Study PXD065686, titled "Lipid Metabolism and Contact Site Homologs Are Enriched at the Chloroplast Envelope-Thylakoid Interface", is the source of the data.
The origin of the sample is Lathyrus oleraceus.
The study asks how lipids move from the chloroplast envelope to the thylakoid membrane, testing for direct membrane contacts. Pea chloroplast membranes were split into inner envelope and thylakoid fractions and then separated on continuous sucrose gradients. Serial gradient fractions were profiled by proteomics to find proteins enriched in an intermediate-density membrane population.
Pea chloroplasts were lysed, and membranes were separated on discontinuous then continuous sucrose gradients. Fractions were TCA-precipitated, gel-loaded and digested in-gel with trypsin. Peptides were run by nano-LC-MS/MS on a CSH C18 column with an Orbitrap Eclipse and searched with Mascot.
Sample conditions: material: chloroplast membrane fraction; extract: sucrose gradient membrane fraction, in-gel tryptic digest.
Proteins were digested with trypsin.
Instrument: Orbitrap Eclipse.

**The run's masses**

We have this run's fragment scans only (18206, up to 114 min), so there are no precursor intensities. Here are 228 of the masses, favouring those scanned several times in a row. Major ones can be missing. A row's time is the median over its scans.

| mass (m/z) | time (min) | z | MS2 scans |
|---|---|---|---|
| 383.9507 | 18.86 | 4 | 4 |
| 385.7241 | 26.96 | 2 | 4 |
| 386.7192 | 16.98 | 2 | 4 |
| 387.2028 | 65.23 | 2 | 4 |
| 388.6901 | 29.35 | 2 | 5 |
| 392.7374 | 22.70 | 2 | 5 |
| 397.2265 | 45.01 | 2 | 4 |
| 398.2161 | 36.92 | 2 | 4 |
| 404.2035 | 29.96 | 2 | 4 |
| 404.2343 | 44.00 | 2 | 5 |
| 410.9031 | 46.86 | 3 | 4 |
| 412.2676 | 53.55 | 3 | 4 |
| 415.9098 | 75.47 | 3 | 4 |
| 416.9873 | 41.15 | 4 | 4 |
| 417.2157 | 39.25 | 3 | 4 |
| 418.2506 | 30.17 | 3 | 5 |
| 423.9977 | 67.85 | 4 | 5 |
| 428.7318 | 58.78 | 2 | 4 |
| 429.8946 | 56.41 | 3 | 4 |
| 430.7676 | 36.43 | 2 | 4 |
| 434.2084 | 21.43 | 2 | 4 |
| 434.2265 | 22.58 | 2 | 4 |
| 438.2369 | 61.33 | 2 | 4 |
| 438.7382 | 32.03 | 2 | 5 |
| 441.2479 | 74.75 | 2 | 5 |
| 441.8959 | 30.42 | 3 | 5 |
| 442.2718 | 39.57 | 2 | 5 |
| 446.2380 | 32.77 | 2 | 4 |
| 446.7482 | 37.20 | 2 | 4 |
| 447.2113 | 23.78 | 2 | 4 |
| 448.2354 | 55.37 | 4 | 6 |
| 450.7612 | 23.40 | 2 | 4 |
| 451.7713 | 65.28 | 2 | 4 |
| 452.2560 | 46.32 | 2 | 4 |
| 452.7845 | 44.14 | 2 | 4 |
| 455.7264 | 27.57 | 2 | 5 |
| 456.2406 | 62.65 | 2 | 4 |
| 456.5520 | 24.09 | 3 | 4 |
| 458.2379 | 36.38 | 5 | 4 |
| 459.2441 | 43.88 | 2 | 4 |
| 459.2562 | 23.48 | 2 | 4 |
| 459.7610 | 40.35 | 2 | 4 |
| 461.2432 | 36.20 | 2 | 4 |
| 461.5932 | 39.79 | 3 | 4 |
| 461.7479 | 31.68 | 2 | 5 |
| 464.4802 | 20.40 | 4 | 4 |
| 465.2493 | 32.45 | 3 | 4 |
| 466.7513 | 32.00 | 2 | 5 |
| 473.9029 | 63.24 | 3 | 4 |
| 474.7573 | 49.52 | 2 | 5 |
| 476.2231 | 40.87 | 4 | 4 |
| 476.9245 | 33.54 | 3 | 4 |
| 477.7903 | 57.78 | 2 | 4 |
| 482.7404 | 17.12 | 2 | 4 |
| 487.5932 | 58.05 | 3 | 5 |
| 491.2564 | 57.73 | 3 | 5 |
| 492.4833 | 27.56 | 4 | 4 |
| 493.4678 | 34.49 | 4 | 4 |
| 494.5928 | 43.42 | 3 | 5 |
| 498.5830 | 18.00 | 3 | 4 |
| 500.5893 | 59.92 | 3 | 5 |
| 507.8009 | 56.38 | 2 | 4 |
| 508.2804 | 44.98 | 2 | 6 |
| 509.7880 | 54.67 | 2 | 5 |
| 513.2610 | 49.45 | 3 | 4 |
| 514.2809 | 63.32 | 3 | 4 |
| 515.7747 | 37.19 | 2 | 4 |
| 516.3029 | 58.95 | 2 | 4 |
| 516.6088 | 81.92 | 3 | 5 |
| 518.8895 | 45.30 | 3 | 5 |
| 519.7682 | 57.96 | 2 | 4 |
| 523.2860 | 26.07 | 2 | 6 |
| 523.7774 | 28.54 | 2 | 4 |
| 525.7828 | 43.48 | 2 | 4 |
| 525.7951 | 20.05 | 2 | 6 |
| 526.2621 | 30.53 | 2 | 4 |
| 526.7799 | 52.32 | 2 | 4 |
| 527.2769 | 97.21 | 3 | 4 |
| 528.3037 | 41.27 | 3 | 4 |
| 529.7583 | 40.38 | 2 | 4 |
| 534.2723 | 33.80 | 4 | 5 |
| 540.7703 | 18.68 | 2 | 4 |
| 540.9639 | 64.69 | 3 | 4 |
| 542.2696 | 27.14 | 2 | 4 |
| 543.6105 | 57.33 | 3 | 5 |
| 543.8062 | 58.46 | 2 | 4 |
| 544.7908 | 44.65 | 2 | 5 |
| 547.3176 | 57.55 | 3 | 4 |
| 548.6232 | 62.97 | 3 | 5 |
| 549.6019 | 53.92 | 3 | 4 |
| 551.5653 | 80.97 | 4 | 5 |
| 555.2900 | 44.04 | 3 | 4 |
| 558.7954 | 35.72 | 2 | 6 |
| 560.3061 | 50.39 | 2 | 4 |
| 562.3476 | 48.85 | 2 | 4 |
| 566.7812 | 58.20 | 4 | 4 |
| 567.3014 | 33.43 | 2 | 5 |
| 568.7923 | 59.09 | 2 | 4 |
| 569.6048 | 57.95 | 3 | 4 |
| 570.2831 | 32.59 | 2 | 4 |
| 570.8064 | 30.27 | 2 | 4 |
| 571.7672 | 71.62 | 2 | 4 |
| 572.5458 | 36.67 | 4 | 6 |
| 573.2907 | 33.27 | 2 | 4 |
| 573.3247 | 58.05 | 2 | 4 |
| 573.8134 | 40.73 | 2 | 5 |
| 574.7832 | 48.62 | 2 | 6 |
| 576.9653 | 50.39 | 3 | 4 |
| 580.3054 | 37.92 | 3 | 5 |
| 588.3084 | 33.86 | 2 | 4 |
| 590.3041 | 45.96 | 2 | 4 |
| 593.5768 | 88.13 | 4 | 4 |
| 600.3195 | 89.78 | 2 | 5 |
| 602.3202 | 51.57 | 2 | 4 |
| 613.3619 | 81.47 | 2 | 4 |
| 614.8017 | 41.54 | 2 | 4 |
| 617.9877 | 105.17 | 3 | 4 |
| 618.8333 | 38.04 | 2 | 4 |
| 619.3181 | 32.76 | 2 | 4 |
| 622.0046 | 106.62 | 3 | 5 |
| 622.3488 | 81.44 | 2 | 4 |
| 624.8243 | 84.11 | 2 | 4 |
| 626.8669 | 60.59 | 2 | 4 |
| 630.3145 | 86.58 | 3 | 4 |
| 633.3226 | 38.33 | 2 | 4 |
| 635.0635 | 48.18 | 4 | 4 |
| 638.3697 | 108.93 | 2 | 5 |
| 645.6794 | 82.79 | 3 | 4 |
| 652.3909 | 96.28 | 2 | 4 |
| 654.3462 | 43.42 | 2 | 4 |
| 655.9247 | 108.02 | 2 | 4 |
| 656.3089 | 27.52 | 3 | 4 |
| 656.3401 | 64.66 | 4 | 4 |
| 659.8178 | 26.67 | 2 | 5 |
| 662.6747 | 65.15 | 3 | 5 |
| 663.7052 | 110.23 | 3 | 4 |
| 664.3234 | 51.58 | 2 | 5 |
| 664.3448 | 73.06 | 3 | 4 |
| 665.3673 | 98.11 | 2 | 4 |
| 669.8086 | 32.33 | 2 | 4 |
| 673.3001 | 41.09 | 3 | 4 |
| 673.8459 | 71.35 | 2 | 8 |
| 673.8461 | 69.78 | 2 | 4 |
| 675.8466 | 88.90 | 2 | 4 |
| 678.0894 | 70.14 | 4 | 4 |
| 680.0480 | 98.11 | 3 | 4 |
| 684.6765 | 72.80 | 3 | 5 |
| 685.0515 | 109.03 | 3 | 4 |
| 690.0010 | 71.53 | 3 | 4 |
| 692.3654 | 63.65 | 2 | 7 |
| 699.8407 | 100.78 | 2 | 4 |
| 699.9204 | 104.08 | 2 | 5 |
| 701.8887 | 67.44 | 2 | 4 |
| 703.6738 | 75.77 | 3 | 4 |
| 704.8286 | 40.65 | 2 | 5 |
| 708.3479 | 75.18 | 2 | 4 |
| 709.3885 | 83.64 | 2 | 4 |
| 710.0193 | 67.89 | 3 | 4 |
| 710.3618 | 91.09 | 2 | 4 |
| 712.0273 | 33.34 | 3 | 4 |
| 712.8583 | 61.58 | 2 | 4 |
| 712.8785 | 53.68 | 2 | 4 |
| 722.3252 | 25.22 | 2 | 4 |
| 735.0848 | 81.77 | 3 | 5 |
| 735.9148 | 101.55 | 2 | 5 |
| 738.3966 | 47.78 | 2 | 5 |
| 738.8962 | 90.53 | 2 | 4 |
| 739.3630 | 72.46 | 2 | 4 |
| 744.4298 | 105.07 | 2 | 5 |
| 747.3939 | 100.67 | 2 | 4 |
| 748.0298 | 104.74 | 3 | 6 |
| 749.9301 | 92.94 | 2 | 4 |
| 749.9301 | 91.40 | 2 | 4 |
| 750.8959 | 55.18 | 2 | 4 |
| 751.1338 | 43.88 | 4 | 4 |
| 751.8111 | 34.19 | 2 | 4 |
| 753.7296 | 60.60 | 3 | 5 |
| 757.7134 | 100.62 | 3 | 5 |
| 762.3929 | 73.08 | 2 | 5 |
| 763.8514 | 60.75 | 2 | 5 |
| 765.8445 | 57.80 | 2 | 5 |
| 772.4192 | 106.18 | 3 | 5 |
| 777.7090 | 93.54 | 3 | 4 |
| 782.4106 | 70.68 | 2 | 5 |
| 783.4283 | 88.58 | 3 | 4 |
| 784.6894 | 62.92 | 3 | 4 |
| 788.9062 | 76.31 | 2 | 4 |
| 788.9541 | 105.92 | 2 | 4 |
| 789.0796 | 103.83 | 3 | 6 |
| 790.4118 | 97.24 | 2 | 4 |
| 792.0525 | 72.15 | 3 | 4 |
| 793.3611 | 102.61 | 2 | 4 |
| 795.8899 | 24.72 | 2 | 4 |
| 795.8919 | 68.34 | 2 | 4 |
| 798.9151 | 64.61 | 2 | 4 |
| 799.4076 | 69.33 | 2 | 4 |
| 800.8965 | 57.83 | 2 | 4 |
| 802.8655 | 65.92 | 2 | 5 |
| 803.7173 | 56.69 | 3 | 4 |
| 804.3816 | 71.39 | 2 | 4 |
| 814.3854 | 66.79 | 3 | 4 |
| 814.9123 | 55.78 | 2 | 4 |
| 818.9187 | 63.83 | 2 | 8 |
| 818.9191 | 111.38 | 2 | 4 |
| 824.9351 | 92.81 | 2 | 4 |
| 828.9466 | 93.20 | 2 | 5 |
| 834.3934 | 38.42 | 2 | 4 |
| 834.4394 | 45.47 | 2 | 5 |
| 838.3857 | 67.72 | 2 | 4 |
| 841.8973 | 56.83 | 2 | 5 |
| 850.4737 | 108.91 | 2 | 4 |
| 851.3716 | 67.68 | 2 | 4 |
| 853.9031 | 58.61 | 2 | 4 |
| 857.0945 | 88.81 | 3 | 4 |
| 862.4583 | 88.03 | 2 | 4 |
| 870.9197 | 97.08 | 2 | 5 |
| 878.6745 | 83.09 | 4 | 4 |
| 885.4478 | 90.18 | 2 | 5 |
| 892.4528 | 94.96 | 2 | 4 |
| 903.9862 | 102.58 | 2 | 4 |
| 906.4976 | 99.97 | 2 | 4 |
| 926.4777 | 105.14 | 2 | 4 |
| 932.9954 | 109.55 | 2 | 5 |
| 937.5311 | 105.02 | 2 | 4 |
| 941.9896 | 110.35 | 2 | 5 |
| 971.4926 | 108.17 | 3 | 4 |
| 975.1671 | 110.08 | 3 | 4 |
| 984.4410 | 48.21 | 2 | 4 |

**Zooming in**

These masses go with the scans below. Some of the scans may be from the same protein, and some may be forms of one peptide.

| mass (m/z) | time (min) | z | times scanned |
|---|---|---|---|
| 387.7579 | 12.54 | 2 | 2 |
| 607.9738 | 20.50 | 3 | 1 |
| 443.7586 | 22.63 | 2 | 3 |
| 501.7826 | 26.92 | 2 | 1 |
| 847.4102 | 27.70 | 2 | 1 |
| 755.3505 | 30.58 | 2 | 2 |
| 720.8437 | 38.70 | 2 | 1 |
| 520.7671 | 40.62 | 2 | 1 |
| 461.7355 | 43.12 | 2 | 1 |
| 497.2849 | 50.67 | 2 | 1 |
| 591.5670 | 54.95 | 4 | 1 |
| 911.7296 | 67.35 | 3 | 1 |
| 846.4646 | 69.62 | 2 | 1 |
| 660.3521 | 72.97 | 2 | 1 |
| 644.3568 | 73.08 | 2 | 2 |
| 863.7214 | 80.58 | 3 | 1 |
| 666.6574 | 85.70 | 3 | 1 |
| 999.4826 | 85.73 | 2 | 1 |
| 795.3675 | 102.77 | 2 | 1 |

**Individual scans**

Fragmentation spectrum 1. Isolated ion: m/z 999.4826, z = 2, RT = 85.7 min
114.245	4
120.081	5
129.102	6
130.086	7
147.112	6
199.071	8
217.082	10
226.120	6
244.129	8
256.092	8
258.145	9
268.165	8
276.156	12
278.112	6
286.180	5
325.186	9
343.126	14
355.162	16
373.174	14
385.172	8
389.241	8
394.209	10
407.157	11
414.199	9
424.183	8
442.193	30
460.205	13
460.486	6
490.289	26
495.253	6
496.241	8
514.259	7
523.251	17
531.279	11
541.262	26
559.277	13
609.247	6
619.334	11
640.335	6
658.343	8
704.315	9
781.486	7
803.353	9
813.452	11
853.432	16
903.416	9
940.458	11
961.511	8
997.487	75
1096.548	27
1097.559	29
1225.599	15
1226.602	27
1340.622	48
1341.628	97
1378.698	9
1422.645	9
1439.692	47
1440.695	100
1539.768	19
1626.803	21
Fragment matches: 997.49 (y(9)), 1340.62 (y(12)), 1439.69 (y(13)), 442.19 (b(5)-18), 1097.56 (y(10)+i), 1096.55 (y(10)), 490.29 (y(4)), 541.26 (b(6)-18), 853.43 (y(7)), 355.16 (b(4)-18), 1225.60 (y(11)), 373.17 (b(4)), 460.21 (b(5)), 559.28 (b(6)), 276.16 (y(2)), 531.28 (a(6)), 940.46 (y(8)), 619.33 (y(5)), 217.08 (internal-SE), 258.15 (y(2)-18), 268.17 (internal-SVV-18), 199.07 (internal-SE-18), 389.24 (y(3)), 244.13 (b(3)), 658.34 (b(7)), 130.09 (y(1)-17), 129.10 (a(2)), 640.34 (b(7)-18), 147.11 (y(1)), 226.12 (b(3)-18), 286.18 (internal-SVV), 120.08 (immonium F)
Peptide: VGSESVVDEVGSSFETIEK
Reliability: 99%
Source protein: a variant or close relative of Chloroplast protein import component Toc159 (Q9LKR1)

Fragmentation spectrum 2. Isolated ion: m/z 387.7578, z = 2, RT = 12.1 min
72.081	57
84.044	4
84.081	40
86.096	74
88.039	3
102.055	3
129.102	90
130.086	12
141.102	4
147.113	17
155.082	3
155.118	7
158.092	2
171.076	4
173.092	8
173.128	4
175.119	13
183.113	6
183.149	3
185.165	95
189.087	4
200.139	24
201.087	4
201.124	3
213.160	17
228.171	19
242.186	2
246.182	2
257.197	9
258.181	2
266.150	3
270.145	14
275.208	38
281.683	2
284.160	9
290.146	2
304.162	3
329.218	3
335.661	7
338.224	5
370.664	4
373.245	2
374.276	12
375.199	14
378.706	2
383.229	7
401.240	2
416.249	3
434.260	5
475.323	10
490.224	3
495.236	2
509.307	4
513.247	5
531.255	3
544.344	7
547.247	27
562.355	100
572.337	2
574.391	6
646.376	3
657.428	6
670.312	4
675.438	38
Fragment matches: 562.36 (y(5)), 185.17 (a(2)), 129.10 (y(1)-18), 86.10 (immonium L/I), 72.08 (immonium V), 84.08 (immonium K-17), 675.44 (y(6)), 275.21 (y(2)), 228.17 (internal-VK), 213.16 (b(2)), 147.11 (y(1)), 374.28 (y(3)), 130.09 (y(1)-17), 475.32 (y(4)), 257.20 (y(2)-18), 544.34 (y(5)-18), 383.23 (b(4)-18), 657.43 (y(6)-18), 183.11 (internal-LS-18), 338.22 (y(6)^2), 173.13 (internal-LS-28), 189.09 (internal-ST), 171.08 (internal-ST-18), 416.25 (internal-STVK), 329.22 (y(6)-18^2), 201.12 (internal-LS), 258.18 (y(2)-17), 373.25 (a(4)), 281.68 (y(5)^2), 401.24 (b(4))
Peptide: VLSTVKK
Reliability: 95%
Source protein: Chloroplast protein import component Toc159 (Q9LKR1)

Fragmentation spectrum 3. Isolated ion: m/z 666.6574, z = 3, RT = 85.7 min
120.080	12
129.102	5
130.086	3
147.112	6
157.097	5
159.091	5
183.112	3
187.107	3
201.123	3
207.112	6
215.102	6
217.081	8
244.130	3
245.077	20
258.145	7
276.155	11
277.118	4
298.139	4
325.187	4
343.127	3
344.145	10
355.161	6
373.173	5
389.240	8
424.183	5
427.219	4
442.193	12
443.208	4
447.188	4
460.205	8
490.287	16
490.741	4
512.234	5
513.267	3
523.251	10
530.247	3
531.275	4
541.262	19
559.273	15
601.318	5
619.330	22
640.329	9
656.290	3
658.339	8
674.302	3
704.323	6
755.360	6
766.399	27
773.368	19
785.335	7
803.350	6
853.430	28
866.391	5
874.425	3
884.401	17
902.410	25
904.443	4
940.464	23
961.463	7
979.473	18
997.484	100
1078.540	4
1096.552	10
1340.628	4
The same neutral mass as scan 1, in a different charge state and at about the same time. The peaks in common include scan 1's y(3), y(4), y(5), y(7), y(8), y(9), y(10) and y(12).
Fragment matches: 997.48 (y(9)), 853.43 (y(7)), 766.40 (y(6)), 902.41 (b(9)), 940.46 (y(8)), 619.33 (y(5)), 245.08 (internal-DE), 773.37 (b(8)), 541.26 (b(6)-18), 979.47 (y(9)-18), 884.40 (b(9)-18), 490.29 (y(4)), 559.27 (b(6)), 442.19 (b(5)-18), 120.08 (immonium F), 276.16 (y(2)), 344.15 (internal-VDE), 1096.55 (y(10)), 640.33 (b(7)-18), 658.34 (b(7)), 460.21 (b(5)), 389.24 (y(3)), 217.08 (internal-SE), 258.15 (y(2)-18), 147.11 (y(1)), 355.16 (b(4)-18), 215.10 (internal-VD), 755.36 (b(8)-18), 373.17 (b(4)), 129.10 (a(2)), 601.32 (y(5)-18), 157.10 (b(2)), 1078.54 (y(10)-18), 427.22 (y(7)^2), 277.12 (internal-FE), 1340.63 (y(12)), 531.28 (a(6)), 130.09 (y(1)-17), 244.13 (b(3)), 187.11 (internal-SV)
Peptide: VGSESVVDEVGSSFETIEK
Reliability: 99%
Source protein: a variant or close relative of Chloroplast protein import component Toc159 (Q9LKR1)

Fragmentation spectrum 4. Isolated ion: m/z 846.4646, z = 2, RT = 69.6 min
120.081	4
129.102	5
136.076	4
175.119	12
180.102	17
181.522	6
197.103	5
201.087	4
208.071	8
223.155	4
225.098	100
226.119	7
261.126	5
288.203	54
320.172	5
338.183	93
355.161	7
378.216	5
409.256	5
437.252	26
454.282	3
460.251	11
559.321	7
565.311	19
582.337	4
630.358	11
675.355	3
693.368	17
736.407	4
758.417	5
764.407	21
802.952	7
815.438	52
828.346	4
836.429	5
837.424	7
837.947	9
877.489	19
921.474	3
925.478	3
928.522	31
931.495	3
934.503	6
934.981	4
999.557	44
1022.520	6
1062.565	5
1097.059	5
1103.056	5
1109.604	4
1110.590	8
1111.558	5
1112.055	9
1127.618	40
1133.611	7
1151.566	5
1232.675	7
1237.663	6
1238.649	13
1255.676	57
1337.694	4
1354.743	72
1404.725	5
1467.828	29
Fragment matches: 225.10 (b(2)), 338.18 (b(3)), 1354.74 (y(13)), 1255.68 (y(12)), 288.20 (y(2)), 815.44 (y(8)), 999.56 (y(10)), 1127.62 (y(11)), 928.52 (y(9)), 1467.83 (y(14)), 437.25 (b(4)), 764.41 (b(7)), 877.49 (b(8)), 565.31 (b(5)), 693.37 (b(6)), 1238.65 (y(12)-17), 175.12 (y(1)), 460.25 (y(4)), 630.36 (y(6)), 837.95 (prec-17^2), 1110.59 (y(11)-17), 1232.68 (b(12)), 559.32 (y(5)), 1133.61 (b(11)), 802.95 (y(15)^2), 1237.66 (y(12)-18), 934.50 (b(9)), 409.26 (a(4)), 1062.57 (b(10)), 758.42 (y(7)), 320.17 (b(3)-18), 197.10 (a(2)), 1404.73 (b(14)), 1109.60 (y(11)-18), 736.41 (a(7)), 675.36 (b(6)-18)
Peptide: SHIVQQAIGQAVGDLR
Reliability: 99%
Source protein: Chloroplast protein import component Toc159 (Q9LKR1)

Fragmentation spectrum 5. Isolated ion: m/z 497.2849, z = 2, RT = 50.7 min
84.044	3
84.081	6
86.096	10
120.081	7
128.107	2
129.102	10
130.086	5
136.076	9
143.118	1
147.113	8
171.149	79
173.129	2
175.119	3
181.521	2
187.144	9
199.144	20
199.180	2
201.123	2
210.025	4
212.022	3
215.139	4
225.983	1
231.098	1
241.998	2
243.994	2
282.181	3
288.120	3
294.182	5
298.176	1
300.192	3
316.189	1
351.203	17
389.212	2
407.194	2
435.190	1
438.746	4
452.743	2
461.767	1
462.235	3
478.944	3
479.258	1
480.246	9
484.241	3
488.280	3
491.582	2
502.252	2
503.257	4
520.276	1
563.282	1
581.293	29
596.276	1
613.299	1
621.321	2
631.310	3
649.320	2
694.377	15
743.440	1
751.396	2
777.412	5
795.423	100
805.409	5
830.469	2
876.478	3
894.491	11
Fragment matches: 795.42 (y(7)), 171.15 (a(2)), 581.29 (y(5)), 199.14 (b(2)), 351.20 (y(3)), 694.38 (y(6)), 894.49 (y(8)), 129.10 (y(1)-18), 86.10 (immonium L/I), 480.25 (y(4)), 187.14 (internal-TL-28), 147.11 (y(1)), 120.08 (immonium F), 84.08 (immonium K-17), 130.09 (y(1)-17), 777.41 (y(7)-18), 294.18 (y(2)), 438.75 (y(8)-18^2), 215.14 (internal-TL), 488.28 (prec-18^2), 876.48 (y(8)-18), 288.12 (internal-TEG), 300.19 (b(3)), 462.24 (y(4)-18), 84.04 (immonium E-18), 282.18 (b(3)-18), 201.12 (internal-VT), 389.21 (y(7)-18^2), 173.13 (internal-VT-28), 563.28 (y(5)-18), 231.10 (internal-TE), 435.19 (internal-TEGF), 298.18 (internal-TLT-18), 316.19 (internal-TLT)
Peptide: VVTLTEGFK
Reliability: 99%
Source protein: Mitochondrial 3'-tRNA processing endonuclease Trz2 (KIW84_020900, A0A9D4YBZ9)

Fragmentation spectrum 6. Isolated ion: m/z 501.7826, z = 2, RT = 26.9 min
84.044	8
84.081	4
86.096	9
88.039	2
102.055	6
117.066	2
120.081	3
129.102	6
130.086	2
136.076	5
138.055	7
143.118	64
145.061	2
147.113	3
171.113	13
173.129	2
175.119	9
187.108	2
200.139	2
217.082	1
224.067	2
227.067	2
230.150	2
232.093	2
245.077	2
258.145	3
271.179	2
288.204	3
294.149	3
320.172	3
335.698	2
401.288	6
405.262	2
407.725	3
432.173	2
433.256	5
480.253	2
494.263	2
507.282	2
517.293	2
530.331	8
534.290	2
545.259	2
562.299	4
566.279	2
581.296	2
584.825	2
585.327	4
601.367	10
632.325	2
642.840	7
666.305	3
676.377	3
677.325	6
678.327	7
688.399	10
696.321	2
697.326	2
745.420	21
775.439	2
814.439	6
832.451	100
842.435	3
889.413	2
Fragment matches: 832.45 (y(8)), 143.12 (a(2)), 745.42 (y(7)), 171.11 (b(2)), 688.40 (y(6)), 601.37 (y(5)), 175.12 (y(1)), 86.10 (immonium L/I), 530.33 (y(4)), 84.04 (immonium E-18), 102.06 (immonium E), 401.29 (y(3)), 814.44 (y(8)-18), 407.73 (y(8)-18^2), 258.15 (b(3)), 288.20 (y(2)), 335.70 (y(6)-18^2), 271.18 (y(2)-17), 145.06 (internal-SG), 187.11 (internal-VS), 117.07 (internal-SG-28), 230.15 (a(3)), 232.09 (internal-SGS)
Peptide: AVSGSAEIIR
Reliability: 99%
Source protein: Phosphotyrosine protein phosphatase domain-containing protein (KIW84_066150, A0A9D4WF10)
Looks chimeric with: RYLEDEDSSLM(ox)K [z=3] - 147.11 (y(1)), 294.15 (y(2)), 320.17 (b(2)), 433.26 (b(3)), 494.26 (y(4)), 562.30 (b(4)), 581.30 (y(5)), 677.33 (b(5)), 696.32 (y(6))

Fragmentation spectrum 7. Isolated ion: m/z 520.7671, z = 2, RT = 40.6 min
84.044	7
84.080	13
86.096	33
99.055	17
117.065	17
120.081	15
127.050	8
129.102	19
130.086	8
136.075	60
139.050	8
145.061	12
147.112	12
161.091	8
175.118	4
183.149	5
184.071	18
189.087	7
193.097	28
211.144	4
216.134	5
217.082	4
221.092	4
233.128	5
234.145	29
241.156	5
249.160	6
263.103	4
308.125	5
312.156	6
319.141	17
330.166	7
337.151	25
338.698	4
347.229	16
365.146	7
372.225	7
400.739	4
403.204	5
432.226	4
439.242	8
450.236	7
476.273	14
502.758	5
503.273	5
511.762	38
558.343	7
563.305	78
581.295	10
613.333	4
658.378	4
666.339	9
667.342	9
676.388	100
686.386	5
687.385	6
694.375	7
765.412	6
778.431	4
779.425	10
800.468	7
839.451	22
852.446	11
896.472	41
Fragment matches: 676.39 (y(6)), 563.31 (y(5)), 136.08 (immonium Y), 896.47 (y(8)), 511.76 (prec-18^2), 86.10 (immonium L/I), 234.15 (y(2)), 193.10 (internal-GY-28), 337.15 (a(4)), 839.45 (y(7)), 129.10 (y(1)-18), 184.07 (b(3)-18), 117.07 (a(2)), 347.23 (y(3)), 476.27 (y(4)), 84.08 (immonium K-17), 147.11 (y(1)), 145.06 (b(2)), 130.09 (y(1)-17), 127.05 (b(2)-18), 330.17 (internal-LSE), 84.04 (immonium E-18), 365.15 (b(4)), 189.09 (internal-SE-28), 312.16 (internal-LSE-18), 308.13 (internal-SGY), 216.13 (y(2)-18), 658.38 (y(6)-18), 338.70 (y(6)^2), 221.09 (internal-GY), 217.08 (internal-SE)
Peptide: GSGYLSEISK
Reliability: 99%
Source protein: Mitochondrial 3'-tRNA processing endonuclease Trz2 (KIW84_020900, A0A9D4YBZ9)

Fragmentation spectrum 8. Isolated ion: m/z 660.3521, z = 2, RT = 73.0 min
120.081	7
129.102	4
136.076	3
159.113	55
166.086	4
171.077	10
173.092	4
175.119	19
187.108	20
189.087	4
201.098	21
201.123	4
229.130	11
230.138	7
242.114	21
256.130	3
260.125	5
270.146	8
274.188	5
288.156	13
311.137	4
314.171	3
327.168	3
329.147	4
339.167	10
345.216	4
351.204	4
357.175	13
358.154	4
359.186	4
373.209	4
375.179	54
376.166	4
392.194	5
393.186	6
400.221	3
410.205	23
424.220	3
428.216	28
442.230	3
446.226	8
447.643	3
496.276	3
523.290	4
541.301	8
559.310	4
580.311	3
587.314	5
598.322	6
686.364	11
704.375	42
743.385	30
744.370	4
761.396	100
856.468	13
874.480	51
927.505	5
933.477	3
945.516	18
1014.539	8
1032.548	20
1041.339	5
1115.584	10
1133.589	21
Fragment matches: 761.40 (y(6)), 159.11 (a(2)), 375.18 (y(2)-18), 874.48 (y(7)), 704.38 (y(5)), 743.39 (y(6)-18), 428.22 (b(5)-18), 242.11 (internal-TSA-18), 1133.59 (y(10)), 1032.55 (y(9)), 187.11 (b(2)), 175.12 (y(1)), 945.52 (y(8)), 856.47 (y(7)-18), 357.18 (b(4)-18), 288.16 (b(3)), 686.36 (y(5)-18), 171.08 (internal-TS-18), 1115.58 (y(10)-18), 446.23 (b(5)), 270.15 (b(3)-18), 541.30 (b(6)-18), 1014.54 (y(9)-18), 598.32 (b(7)-18), 393.19 (y(2)), 260.13 (internal-TSA), 376.17 (y(2)-17), 189.09 (internal-TS), 373.21 (internal-TSAL), 559.31 (b(6)), 744.37 (y(6)-17), 201.12 (internal-VT), 256.13 (internal-GPT)
Peptide: SVTSALGPTIW(diox)R
Reliability: 90%
Source protein: Chloroplast protein import component Toc159 (Q9LKR1)

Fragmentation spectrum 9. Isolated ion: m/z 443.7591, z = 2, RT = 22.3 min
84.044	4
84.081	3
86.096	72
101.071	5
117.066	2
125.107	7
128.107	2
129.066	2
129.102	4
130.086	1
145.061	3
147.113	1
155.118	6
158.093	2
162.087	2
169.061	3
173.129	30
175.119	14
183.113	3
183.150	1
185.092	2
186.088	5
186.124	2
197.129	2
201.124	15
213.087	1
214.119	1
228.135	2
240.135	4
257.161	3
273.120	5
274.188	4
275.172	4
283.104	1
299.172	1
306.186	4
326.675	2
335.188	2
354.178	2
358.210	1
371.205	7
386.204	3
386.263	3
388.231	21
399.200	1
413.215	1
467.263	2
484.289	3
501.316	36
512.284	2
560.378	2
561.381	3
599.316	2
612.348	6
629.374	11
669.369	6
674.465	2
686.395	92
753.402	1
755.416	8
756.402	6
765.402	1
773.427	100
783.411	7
Fragment matches: 773.43 (y(7)), 686.40 (y(6)), 86.10 (immonium L/I), 501.32 (y(4)), 173.13 (a(2)), 388.23 (y(3)), 201.12 (b(2)), 175.12 (y(1)), 629.37 (y(5)), 755.42 (y(7)-18), 371.21 (y(3)-17), 669.37 (y(6)-17), 756.40 (y(7)-17), 612.35 (y(5)-17), 273.12 (internal-SGQ), 186.09 (internal-GQ), 101.07 (immonium Q), 274.19 (y(2)), 240.14 (b(3)-18), 84.04 (immonium Q-17), 386.20 (b(4)), 145.06 (internal-SG), 257.16 (y(2)-17), 484.29 (y(4)-17), 183.11 (b(2)-18), 186.12 (internal-NV-28), 117.07 (internal-SG-28), 158.09 (y(1)-17), 228.14 (internal-IN), 335.19 (y(6)-17^2), 214.12 (internal-NV), 358.21 (a(4)), 413.22 (internal-GQIN), 299.17 (internal-GQI)
Peptide: LSGQINVR
Reliability: 99%
Source protein: Chloroplast protein import component Toc159 (Q9LKR1)

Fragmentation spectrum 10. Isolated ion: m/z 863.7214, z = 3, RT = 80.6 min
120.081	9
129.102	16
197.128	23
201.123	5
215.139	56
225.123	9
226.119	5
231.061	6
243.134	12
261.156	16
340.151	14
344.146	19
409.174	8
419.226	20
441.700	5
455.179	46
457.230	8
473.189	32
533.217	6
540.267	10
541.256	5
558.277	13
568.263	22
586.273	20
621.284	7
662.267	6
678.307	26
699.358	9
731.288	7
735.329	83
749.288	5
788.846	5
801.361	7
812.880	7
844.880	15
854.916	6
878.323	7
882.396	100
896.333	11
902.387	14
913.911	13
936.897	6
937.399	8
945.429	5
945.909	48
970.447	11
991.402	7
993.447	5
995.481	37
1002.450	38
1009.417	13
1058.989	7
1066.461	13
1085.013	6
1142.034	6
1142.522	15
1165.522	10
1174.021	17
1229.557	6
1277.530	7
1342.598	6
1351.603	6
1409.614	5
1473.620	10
Fragment matches: 882.40 (y(9)), 735.33 (y(8)), 215.14 (a(2)), 945.91 (y(18)^2), 455.18 (b(4)-18), 1002.45 (y(19)^2), 995.48 (y(10)), 473.19 (b(4)), 678.31 (y(7)), 568.26 (b(5)-18), 586.27 (b(5)), 419.23 (y(4)), 344.15 (internal-IDD), 1174.02 (y(22)^2), 129.10 (y(1)-18), 261.16 (y(2)), 1142.52 (y(11)), 844.88 (y(16)^2), 340.15 (b(3)-18), 902.39 (y(17)^2), 558.28 (a(5)), 913.91 (y(18)-64^2), 243.13 (b(2)), 970.45 (b(9)-18), 1473.62 (y(14)), 699.36 (b(6)), 225.12 (b(2)-18), 120.08 (immonium F), 457.23 (internal-IDDL), 937.40 (y(18)-17^2), 1058.99 (y(20)^2), 621.28 (y(6)), 812.88 (y(16)-64^2), 801.36 (y(15)^2), 231.06 (internal-DD), 936.90 (y(18)-18^2), 1342.60 (b(12)-18), 1229.56 (y(12)), 788.85 (b(14)-18^2), 441.70 (y(9)^2), 993.45 (y(19)-18^2), 1409.61 (y(14)-64), 201.12 (internal-LS)
Peptide: EIDDLLSDSKDESM(ox)IFGGSDSANK
Reliability: 99%
Source protein: Chloroplast protein import component Toc159 (Q9LKR1)

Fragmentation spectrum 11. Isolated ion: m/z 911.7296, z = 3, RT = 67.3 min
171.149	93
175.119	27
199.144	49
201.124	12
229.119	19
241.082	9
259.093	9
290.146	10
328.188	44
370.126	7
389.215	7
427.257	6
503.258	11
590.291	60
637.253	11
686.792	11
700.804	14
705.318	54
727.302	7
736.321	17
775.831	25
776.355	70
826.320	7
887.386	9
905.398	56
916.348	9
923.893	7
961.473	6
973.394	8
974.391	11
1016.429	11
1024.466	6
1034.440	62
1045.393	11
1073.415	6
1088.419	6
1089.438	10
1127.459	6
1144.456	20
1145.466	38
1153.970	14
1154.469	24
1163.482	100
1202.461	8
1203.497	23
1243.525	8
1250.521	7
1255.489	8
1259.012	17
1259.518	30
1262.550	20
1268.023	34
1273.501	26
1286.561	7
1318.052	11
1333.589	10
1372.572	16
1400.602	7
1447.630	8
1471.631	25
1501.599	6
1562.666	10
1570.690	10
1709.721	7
Fragment matches: 1163.48 (y(10)), 171.15 (a(2)), 776.36 (y(7)), 1034.44 (y(9)), 590.29 (y(5)), 905.40 (y(8)), 705.32 (y(6)), 199.14 (b(2)), 328.19 (b(3)), 1145.47 (y(10)-18), 1268.02 (y(22)^2), 1259.52 (y(22)-17^2), 175.12 (y(1)), 1471.63 (b(13)), 1154.47 (y(20)^2+i), 1203.50 (y(21)^2), 1262.55 (y(11)), 229.12 (internal-VE), 736.32 (b(13)^2), 1259.01 (y(22)-18^2), 1153.97 (y(20)^2), 700.80 (b(12)^2), 201.12 (internal-VE-28), 503.26 (y(4)), 1016.43 (y(9)-18), 290.15 (y(2)), 1333.59 (y(12)), 1089.44 (y(19)^2), 1562.67 (y(14)), 1570.69 (b(14)), 241.08 (internal-EE-18), 259.09 (internal-EE), 1447.63 (y(13)), 1709.72 (y(15)), 1400.60 (b(12)), 389.22 (y(3)), 923.89 (y(16)^2), 1286.56 (b(11)), 1024.47 (b(9)), 427.26 (b(4))
Peptide: VVEVEDDTHFDNAVEEEADSNVDR
Reliability: 99%
Source protein: Chloroplast protein import component Toc159 (Q9LKR1)

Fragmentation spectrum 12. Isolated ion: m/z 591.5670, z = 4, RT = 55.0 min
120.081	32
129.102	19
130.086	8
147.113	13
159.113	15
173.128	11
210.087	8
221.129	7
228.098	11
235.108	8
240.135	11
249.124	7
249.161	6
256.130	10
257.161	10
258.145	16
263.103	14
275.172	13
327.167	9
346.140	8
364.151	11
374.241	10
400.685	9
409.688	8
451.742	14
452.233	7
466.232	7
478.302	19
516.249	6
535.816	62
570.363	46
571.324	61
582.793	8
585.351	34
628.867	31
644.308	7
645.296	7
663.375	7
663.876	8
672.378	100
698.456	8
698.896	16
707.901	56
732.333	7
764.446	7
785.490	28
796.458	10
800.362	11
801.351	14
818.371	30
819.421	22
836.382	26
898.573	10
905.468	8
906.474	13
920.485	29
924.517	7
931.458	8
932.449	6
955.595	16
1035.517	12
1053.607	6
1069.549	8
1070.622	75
Fragment matches: none
Peptide: not identified

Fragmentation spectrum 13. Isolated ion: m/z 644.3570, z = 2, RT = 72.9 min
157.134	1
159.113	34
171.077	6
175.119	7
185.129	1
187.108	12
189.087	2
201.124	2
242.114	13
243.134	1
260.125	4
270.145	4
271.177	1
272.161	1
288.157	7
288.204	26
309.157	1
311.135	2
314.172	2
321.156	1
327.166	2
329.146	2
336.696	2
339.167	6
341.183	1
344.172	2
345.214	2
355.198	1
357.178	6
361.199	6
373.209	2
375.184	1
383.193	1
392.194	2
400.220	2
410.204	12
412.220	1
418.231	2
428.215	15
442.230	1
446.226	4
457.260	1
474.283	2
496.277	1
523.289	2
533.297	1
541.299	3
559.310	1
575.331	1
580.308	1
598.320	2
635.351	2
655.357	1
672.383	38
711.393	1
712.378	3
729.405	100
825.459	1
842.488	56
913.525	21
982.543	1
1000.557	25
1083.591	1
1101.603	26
Against scan 8, this peptide measures about 31.99 Da lighter. The peaks in common include scan 8's b(2), b(3), b(5), b(6) and y(1). Shifted by that mass: scan 8's y(2) to 361.20, y(5) to 672.38, y(6) to 729.41, y(7) to 842.49, y(8) to 913.53.
Fragment matches: 729.41 (y(6)), 842.49 (y(7)), 672.38 (y(5)), 159.11 (a(2)), 1101.60 (y(10)), 1000.56 (y(9)), 913.53 (y(8)), 428.22 (b(5)-18), 242.11 (internal-TSA-18), 187.11 (b(2)), 288.16 (b(3)), 175.12 (y(1)), 361.20 (y(2)), 357.18 (b(4)-18), 171.08 (internal-TS-18), 270.15 (b(3)-18), 446.23 (b(5)), 260.13 (internal-TSA), 541.30 (b(6)-18), 712.38 (y(6)-17), 373.21 (internal-TSAL), 189.09 (internal-TS), 635.35 (prec-18^2), 201.12 (internal-VT), 344.17 (y(2)-17), 474.28 (y(3)), 418.23 (a(5)), 598.32 (b(7)-18), 711.39 (y(6)-18), 655.36 (y(5)-17), 157.13 (internal-AL-28), 575.33 (y(4)), 559.31 (b(6)), 825.46 (y(7)-17), 1083.59 (y(10)-18), 982.54 (y(9)-18), 185.13 (internal-AL), 272.16 (internal-SAL), 375.18 (b(4))
Peptide: SVTSALGPTIWR
Reliability: 99%
Source protein: Chloroplast protein import component Toc159 (Q9LKR1)

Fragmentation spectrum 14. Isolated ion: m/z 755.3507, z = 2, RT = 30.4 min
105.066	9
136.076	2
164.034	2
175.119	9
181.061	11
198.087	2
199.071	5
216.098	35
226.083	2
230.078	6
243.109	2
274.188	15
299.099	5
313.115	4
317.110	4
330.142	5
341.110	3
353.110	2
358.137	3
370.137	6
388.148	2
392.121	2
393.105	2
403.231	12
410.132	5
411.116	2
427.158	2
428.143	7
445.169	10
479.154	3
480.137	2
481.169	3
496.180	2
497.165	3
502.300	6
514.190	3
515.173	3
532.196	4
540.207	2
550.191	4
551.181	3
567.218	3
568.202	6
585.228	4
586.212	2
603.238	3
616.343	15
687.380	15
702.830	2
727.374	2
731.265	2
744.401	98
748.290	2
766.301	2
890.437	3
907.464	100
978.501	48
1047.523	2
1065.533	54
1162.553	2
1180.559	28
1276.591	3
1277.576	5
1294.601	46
Fragment matches: 907.46 (y(8)), 744.40 (y(7)), 1065.53 (y(10)), 978.50 (y(9)), 1294.60 (y(12)), 216.10 (b(2)), 1180.56 (y(11)), 274.19 (y(2)), 616.34 (y(5)), 687.38 (y(6)), 403.23 (y(3)), 445.17 (b(4)), 175.12 (y(1)), 428.14 (b(4)-17), 230.08 (internal-ND), 502.30 (y(4)), 199.07 (b(2)-17), 330.14 (b(3)), 1277.58 (y(12)-17), 299.10 (internal-NDS-18), 585.23 (b(6)-18), 313.12 (b(3)-17), 317.11 (internal-NDS), 532.20 (b(5)), 603.24 (b(6)), 890.44 (y(8)-17), 515.17 (b(5)-17), 1276.59 (y(12)-18), 514.19 (b(5)-18), 358.14 (internal-QND), 198.09 (b(2)-18), 388.15 (internal-NDSA), 702.83 (y(13)-18^2), 427.16 (b(4)-18), 136.08 (immonium Y), 727.37 (y(7)-17), 1162.55 (y(11)-18), 586.21 (b(6)-17), 1047.52 (y(10)-18), 766.30 (b(7)), 748.29 (b(7)-18), 243.11 (internal-QN)
Peptide: SQNDSAYGANVEVR
Reliability: 99%
Source protein: Chloroplast protein import component Toc159 (Q9LKR1)

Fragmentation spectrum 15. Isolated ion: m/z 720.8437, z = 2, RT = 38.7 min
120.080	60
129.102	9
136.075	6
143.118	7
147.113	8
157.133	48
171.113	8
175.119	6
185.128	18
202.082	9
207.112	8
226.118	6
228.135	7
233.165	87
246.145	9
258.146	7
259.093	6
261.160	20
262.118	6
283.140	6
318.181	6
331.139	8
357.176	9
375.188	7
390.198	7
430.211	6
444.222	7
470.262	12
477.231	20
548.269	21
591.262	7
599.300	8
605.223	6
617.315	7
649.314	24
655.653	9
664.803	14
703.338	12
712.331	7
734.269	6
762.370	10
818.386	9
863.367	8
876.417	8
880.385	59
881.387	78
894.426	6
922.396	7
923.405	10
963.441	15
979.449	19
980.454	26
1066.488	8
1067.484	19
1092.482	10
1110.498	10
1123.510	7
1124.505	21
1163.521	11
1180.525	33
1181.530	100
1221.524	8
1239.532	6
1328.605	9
Fragment matches: 233.17 (a(2)), 120.08 (immonium F), 880.39 (y(8)), 1180.53 (y(12)), 649.31 (y(6)), 548.27 (y(5)), 261.16 (b(2)), 477.23 (y(4)), 979.45 (y(9)), 202.08 (internal-SN), 129.10 (y(1)-18), 863.37 (y(8)-17), 1066.49 (y(10)), 147.11 (y(1)), 444.22 (b(5)-18), 390.20 (y(3)), 712.33 (prec-17^2), 1123.51 (y(11)), 258.15 (y(2)-18), 262.12 (internal-FGG), 318.18 (b(3))
Peptide: LFGGSVC(cam)ATASNEK
Reliability: 99%
Source protein: Uncharacterized protein (KIW84_032485, A0A9D5B1X2)

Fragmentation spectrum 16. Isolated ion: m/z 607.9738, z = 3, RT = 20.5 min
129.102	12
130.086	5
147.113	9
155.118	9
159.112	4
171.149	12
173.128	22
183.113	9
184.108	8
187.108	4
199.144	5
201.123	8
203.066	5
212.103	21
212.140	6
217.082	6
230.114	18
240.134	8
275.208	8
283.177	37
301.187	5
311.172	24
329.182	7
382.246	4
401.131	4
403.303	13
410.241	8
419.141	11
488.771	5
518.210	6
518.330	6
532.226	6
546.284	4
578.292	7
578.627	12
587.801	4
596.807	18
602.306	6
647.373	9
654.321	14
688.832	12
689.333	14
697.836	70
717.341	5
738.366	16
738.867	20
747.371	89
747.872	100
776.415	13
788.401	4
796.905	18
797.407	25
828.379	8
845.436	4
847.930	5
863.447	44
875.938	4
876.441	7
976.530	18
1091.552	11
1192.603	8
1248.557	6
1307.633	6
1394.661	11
Fragment matches: 747.87 (y(13)^2+i), 747.37 (y(13)^2), 697.84 (y(12)^2), 863.45 (y(7)), 797.41 (y(14)^2+i), 311.17 (b(4)-18), 173.13 (internal-TV-28), 212.10 (b(3)-18), 738.87 (y(13)-18^2+i), 230.11 (b(3)), 596.81 (y(10)^2), 796.91 (y(14)^2), 976.53 (y(8)), 738.37 (y(13)-18^2), 654.32 (y(11)^2), 689.33 (y(12)-18^2+i), 403.30 (y(3)), 776.42 (y(6)), 688.83 (y(12)-18^2), 171.15 (internal-VV-28), 129.10 (y(1)-18), 1091.55 (y(9)), 1394.66 (y(12)), 419.14 (internal-SDTD), 647.37 (y(5)), 147.11 (y(1)), 183.11 (internal-TV-18), 828.38 (b(9)-18), 1192.60 (y(10)), 275.21 (y(2)), 410.24 (b(5)-18), 201.12 (internal-TV), 329.18 (b(4)), 876.44 (y(16)^2+i), 1307.63 (y(11)), 518.33 (y(4)), 217.08 (internal-DT), 130.09 (y(1)-17), 301.19 (a(4)), 488.77 (y(8)^2), 203.07 (internal-SD), 199.14 (internal-VV), 587.80 (y(10)-18^2), 845.44 (y(7)-18), 187.11 (internal-VS), 546.28 (y(9)^2), 875.94 (y(16)^2), 159.11 (internal-VS-28)
Peptide: AGTVVSDTDLSEEDKKK
Reliability: 99%
Source protein: Chloroplast protein import component Toc159 (Q9LKR1)

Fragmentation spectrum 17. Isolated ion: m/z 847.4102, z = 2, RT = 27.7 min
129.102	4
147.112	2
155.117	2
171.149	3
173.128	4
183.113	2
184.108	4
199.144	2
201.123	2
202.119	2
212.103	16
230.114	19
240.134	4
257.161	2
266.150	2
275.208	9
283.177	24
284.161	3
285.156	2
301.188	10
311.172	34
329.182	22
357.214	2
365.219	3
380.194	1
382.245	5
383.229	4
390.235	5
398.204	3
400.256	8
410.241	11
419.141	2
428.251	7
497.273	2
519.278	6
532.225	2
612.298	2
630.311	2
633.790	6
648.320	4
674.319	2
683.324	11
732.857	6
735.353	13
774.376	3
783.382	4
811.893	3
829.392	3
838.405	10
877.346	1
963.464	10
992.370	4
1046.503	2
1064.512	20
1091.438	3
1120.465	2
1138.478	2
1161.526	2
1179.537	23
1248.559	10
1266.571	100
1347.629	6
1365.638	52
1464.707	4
Relative to scan 16, the neutral mass is about 128.09 Da lighter. The peaks in common include scan 16's b(3), b(4), y(1) and y(2). Moved by the same mass: scan 16's y(4) to 390.24 (y(3) here), y(5) to 519.28 (y(4) here), y(6) to 648.32 (y(5) here), y(7) to 735.35 (y(6) here), y(9) to 963.46 (y(8) here).
Fragment matches: 1266.57 (y(11)), 1365.64 (y(12)), 311.17 (b(4)-18), 1179.54 (y(10)), 329.18 (b(4)), 1064.51 (y(9)), 230.11 (b(3)), 212.10 (b(3)-18), 735.35 (y(6)), 683.32 (y(12)^2), 410.24 (b(5)-18), 963.46 (y(8)), 838.41 (prec-18^2), 1248.56 (y(11)-18), 301.19 (a(4)), 275.21 (y(2)), 400.26 (a(5)), 428.25 (b(5)), 633.79 (y(11)^2), 519.28 (y(4)), 1347.63 (y(12)-18), 732.86 (y(13)^2), 390.24 (y(3)), 648.32 (y(5)), 173.13 (internal-TV-28), 783.38 (y(14)^2), 129.10 (y(1)-18), 1464.71 (y(13)), 171.15 (internal-VV-28), 811.89 (y(15)^2), 774.38 (y(14)-18^2), 1161.53 (y(10)-18), 497.27 (b(6)-18), 630.31 (b(7)), 201.12 (internal-TV), 357.21 (internal-GTVV), 199.14 (internal-VV), 674.32 (y(12)-18^2), 202.12 (a(3)), 419.14 (internal-SDTD), 1046.50 (b(11)), 147.11 (y(1)), 612.30 (b(7)-18), 183.11 (internal-TV-18)
Peptide: AGTVVSDTDLSEEDKK
Reliability: 99%
Source protein: Chloroplast protein import component Toc159 (Q9LKR1)

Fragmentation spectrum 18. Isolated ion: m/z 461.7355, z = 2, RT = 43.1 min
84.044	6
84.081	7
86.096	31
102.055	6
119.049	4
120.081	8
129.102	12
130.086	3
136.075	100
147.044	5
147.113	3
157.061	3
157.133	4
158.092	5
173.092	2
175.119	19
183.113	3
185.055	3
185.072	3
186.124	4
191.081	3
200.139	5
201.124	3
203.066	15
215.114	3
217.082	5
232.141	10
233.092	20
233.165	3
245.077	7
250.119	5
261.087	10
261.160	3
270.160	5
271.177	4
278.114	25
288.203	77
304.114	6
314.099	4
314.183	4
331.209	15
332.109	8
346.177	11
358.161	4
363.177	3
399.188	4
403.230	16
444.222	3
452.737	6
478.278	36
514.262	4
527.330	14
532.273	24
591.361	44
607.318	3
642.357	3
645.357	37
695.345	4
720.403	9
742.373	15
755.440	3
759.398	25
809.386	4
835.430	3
Fragment matches: 136.08 (immonium Y), 288.20 (y(2)), 645.36 (y(5)), 86.10 (immonium L/I), 759.40 (y(6)), 278.11 (b(2)), 532.27 (y(4)), 175.12 (y(1)), 403.23 (y(3)), 742.37 (y(6)-17), 261.09 (b(2)-17), 245.08 (internal-ED), 102.06 (immonium E), 84.04 (immonium E-18), 250.12 (a(2)), 217.08 (internal-ED-28), 158.09 (y(1)-17), 514.26 (y(4)-18), 358.16 (internal-IED), 271.18 (y(2)-17)
Peptide: YNIEDIR
Reliability: 99%
Source protein: Mitochondrial 3'-tRNA processing endonuclease Trz2 (KIW84_020900, A0A9D4YBZ9)

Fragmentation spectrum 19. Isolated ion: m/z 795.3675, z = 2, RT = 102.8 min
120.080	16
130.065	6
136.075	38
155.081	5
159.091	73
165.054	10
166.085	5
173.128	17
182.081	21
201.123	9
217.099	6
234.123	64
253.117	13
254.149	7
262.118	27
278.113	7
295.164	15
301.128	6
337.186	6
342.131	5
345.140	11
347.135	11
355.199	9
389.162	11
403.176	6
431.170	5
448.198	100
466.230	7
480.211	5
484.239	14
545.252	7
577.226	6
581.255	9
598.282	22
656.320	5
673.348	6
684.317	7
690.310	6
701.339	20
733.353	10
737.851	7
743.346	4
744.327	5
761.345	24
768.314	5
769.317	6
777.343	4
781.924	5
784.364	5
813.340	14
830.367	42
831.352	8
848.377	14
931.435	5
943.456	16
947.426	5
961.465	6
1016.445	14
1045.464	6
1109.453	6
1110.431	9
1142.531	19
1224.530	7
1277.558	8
Fragment matches: 448.20 (b(3)), 159.09 (immonium W), 234.12 (a(2)), 136.08 (immonium Y), 262.12 (b(2)), 598.28 (internal-PGVTEN), 182.08 (y(1)), 701.34 (b(6)), 1142.53 (y(10)), 173.13 (internal-VT-28), 120.08 (immonium F), 295.16 (y(2)), 484.24 (internal-PGVTE), 345.14 (internal-TEN), 355.20 (internal-PGVT), 201.12 (internal-VT), 1277.56 (b(11)-18), 684.32 (b(6)-17), 545.25 (b(4)), 254.15 (internal-PGV), 278.11 (internal-NY), 1045.46 (b(9)), 673.35 (a(6)), 931.44 (b(8)), 431.17 (b(3)-17), 155.08 (internal-PG)
Peptide: NFWPGVTENYSIY
Reliability: 99%
Source protein: Chloroplast protein import component Toc159 (Q9LKR1)

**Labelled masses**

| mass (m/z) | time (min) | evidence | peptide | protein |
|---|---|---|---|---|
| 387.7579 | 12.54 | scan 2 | VLSTVKK | Chloroplast protein import component Toc159 (Q9LKR1) |
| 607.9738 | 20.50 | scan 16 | AGTVVSDTDLSEEDKKK | Chloroplast protein import component Toc159 (Q9LKR1) |
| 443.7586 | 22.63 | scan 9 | LSGQINVR | Chloroplast protein import component Toc159 (Q9LKR1) |
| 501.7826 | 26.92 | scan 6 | AVSGSAEIIR | Phosphotyrosine protein phosphatase domain-containing protein (A0A9D4WF10) |
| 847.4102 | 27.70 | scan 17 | AGTVVSDTDLSEEDKK | Chloroplast protein import component Toc159 (Q9LKR1) |
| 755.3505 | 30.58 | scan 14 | SQNDSAYGANVEVR | Chloroplast protein import component Toc159 (Q9LKR1) |
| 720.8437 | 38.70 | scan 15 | LFGGSVC(cam)ATASNEK | Uncharacterized protein (A0A9D5B1X2) |
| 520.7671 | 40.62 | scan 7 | GSGYLSEISK | Mitochondrial 3'-tRNA processing endonuclease Trz2 (A0A9D4YBZ9) |
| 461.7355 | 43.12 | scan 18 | YNIEDIR | Mitochondrial 3'-tRNA processing endonuclease Trz2 (A0A9D4YBZ9) |
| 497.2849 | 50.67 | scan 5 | VVTLTEGFK | Mitochondrial 3'-tRNA processing endonuclease Trz2 (A0A9D4YBZ9) |
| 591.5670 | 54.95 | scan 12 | unknown | - |
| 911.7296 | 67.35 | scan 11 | VVEVEDDTHFDNAVEEEADSNVDR | Chloroplast protein import component Toc159 (Q9LKR1) |
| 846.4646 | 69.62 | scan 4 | SHIVQQAIGQAVGDLR | Chloroplast protein import component Toc159 (Q9LKR1) |
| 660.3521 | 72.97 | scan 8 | SVTSALGPTIW(diox)R | Chloroplast protein import component Toc159 (Q9LKR1) |
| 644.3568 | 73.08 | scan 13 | SVTSALGPTIWR | Chloroplast protein import component Toc159 (Q9LKR1) |
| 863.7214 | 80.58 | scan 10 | EIDDLLSDSKDESM(ox)IFGGSDSANK | Chloroplast protein import component Toc159 (Q9LKR1) |
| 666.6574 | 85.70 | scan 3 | VGSESVVDEVGSSFETIEK | a variant or close relative of Chloroplast protein import component Toc159 (Q9LKR1) |
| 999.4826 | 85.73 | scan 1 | VGSESVVDEVGSSFETIEK | a variant or close relative of Chloroplast protein import component Toc159 (Q9LKR1) |
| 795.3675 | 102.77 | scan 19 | NFWPGVTENYSIY | Chloroplast protein import component Toc159 (Q9LKR1) |

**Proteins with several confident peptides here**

- Scans 1, 2, 3, 4, 8, 9, 10, 11, 13, 14, 16, 17 and 19: 11 peptides of Chloroplast protein import component Toc159 (Q9LKR1) or of its close relatives.
- Scans 5, 7 and 18: 3 peptides of Mitochondrial 3'-tRNA processing endonuclease Trz2 (KIW84_020900, A0A9D4YBZ9). These scans cover residues 53-62, 328-334 and 348-356 of its 360 residues.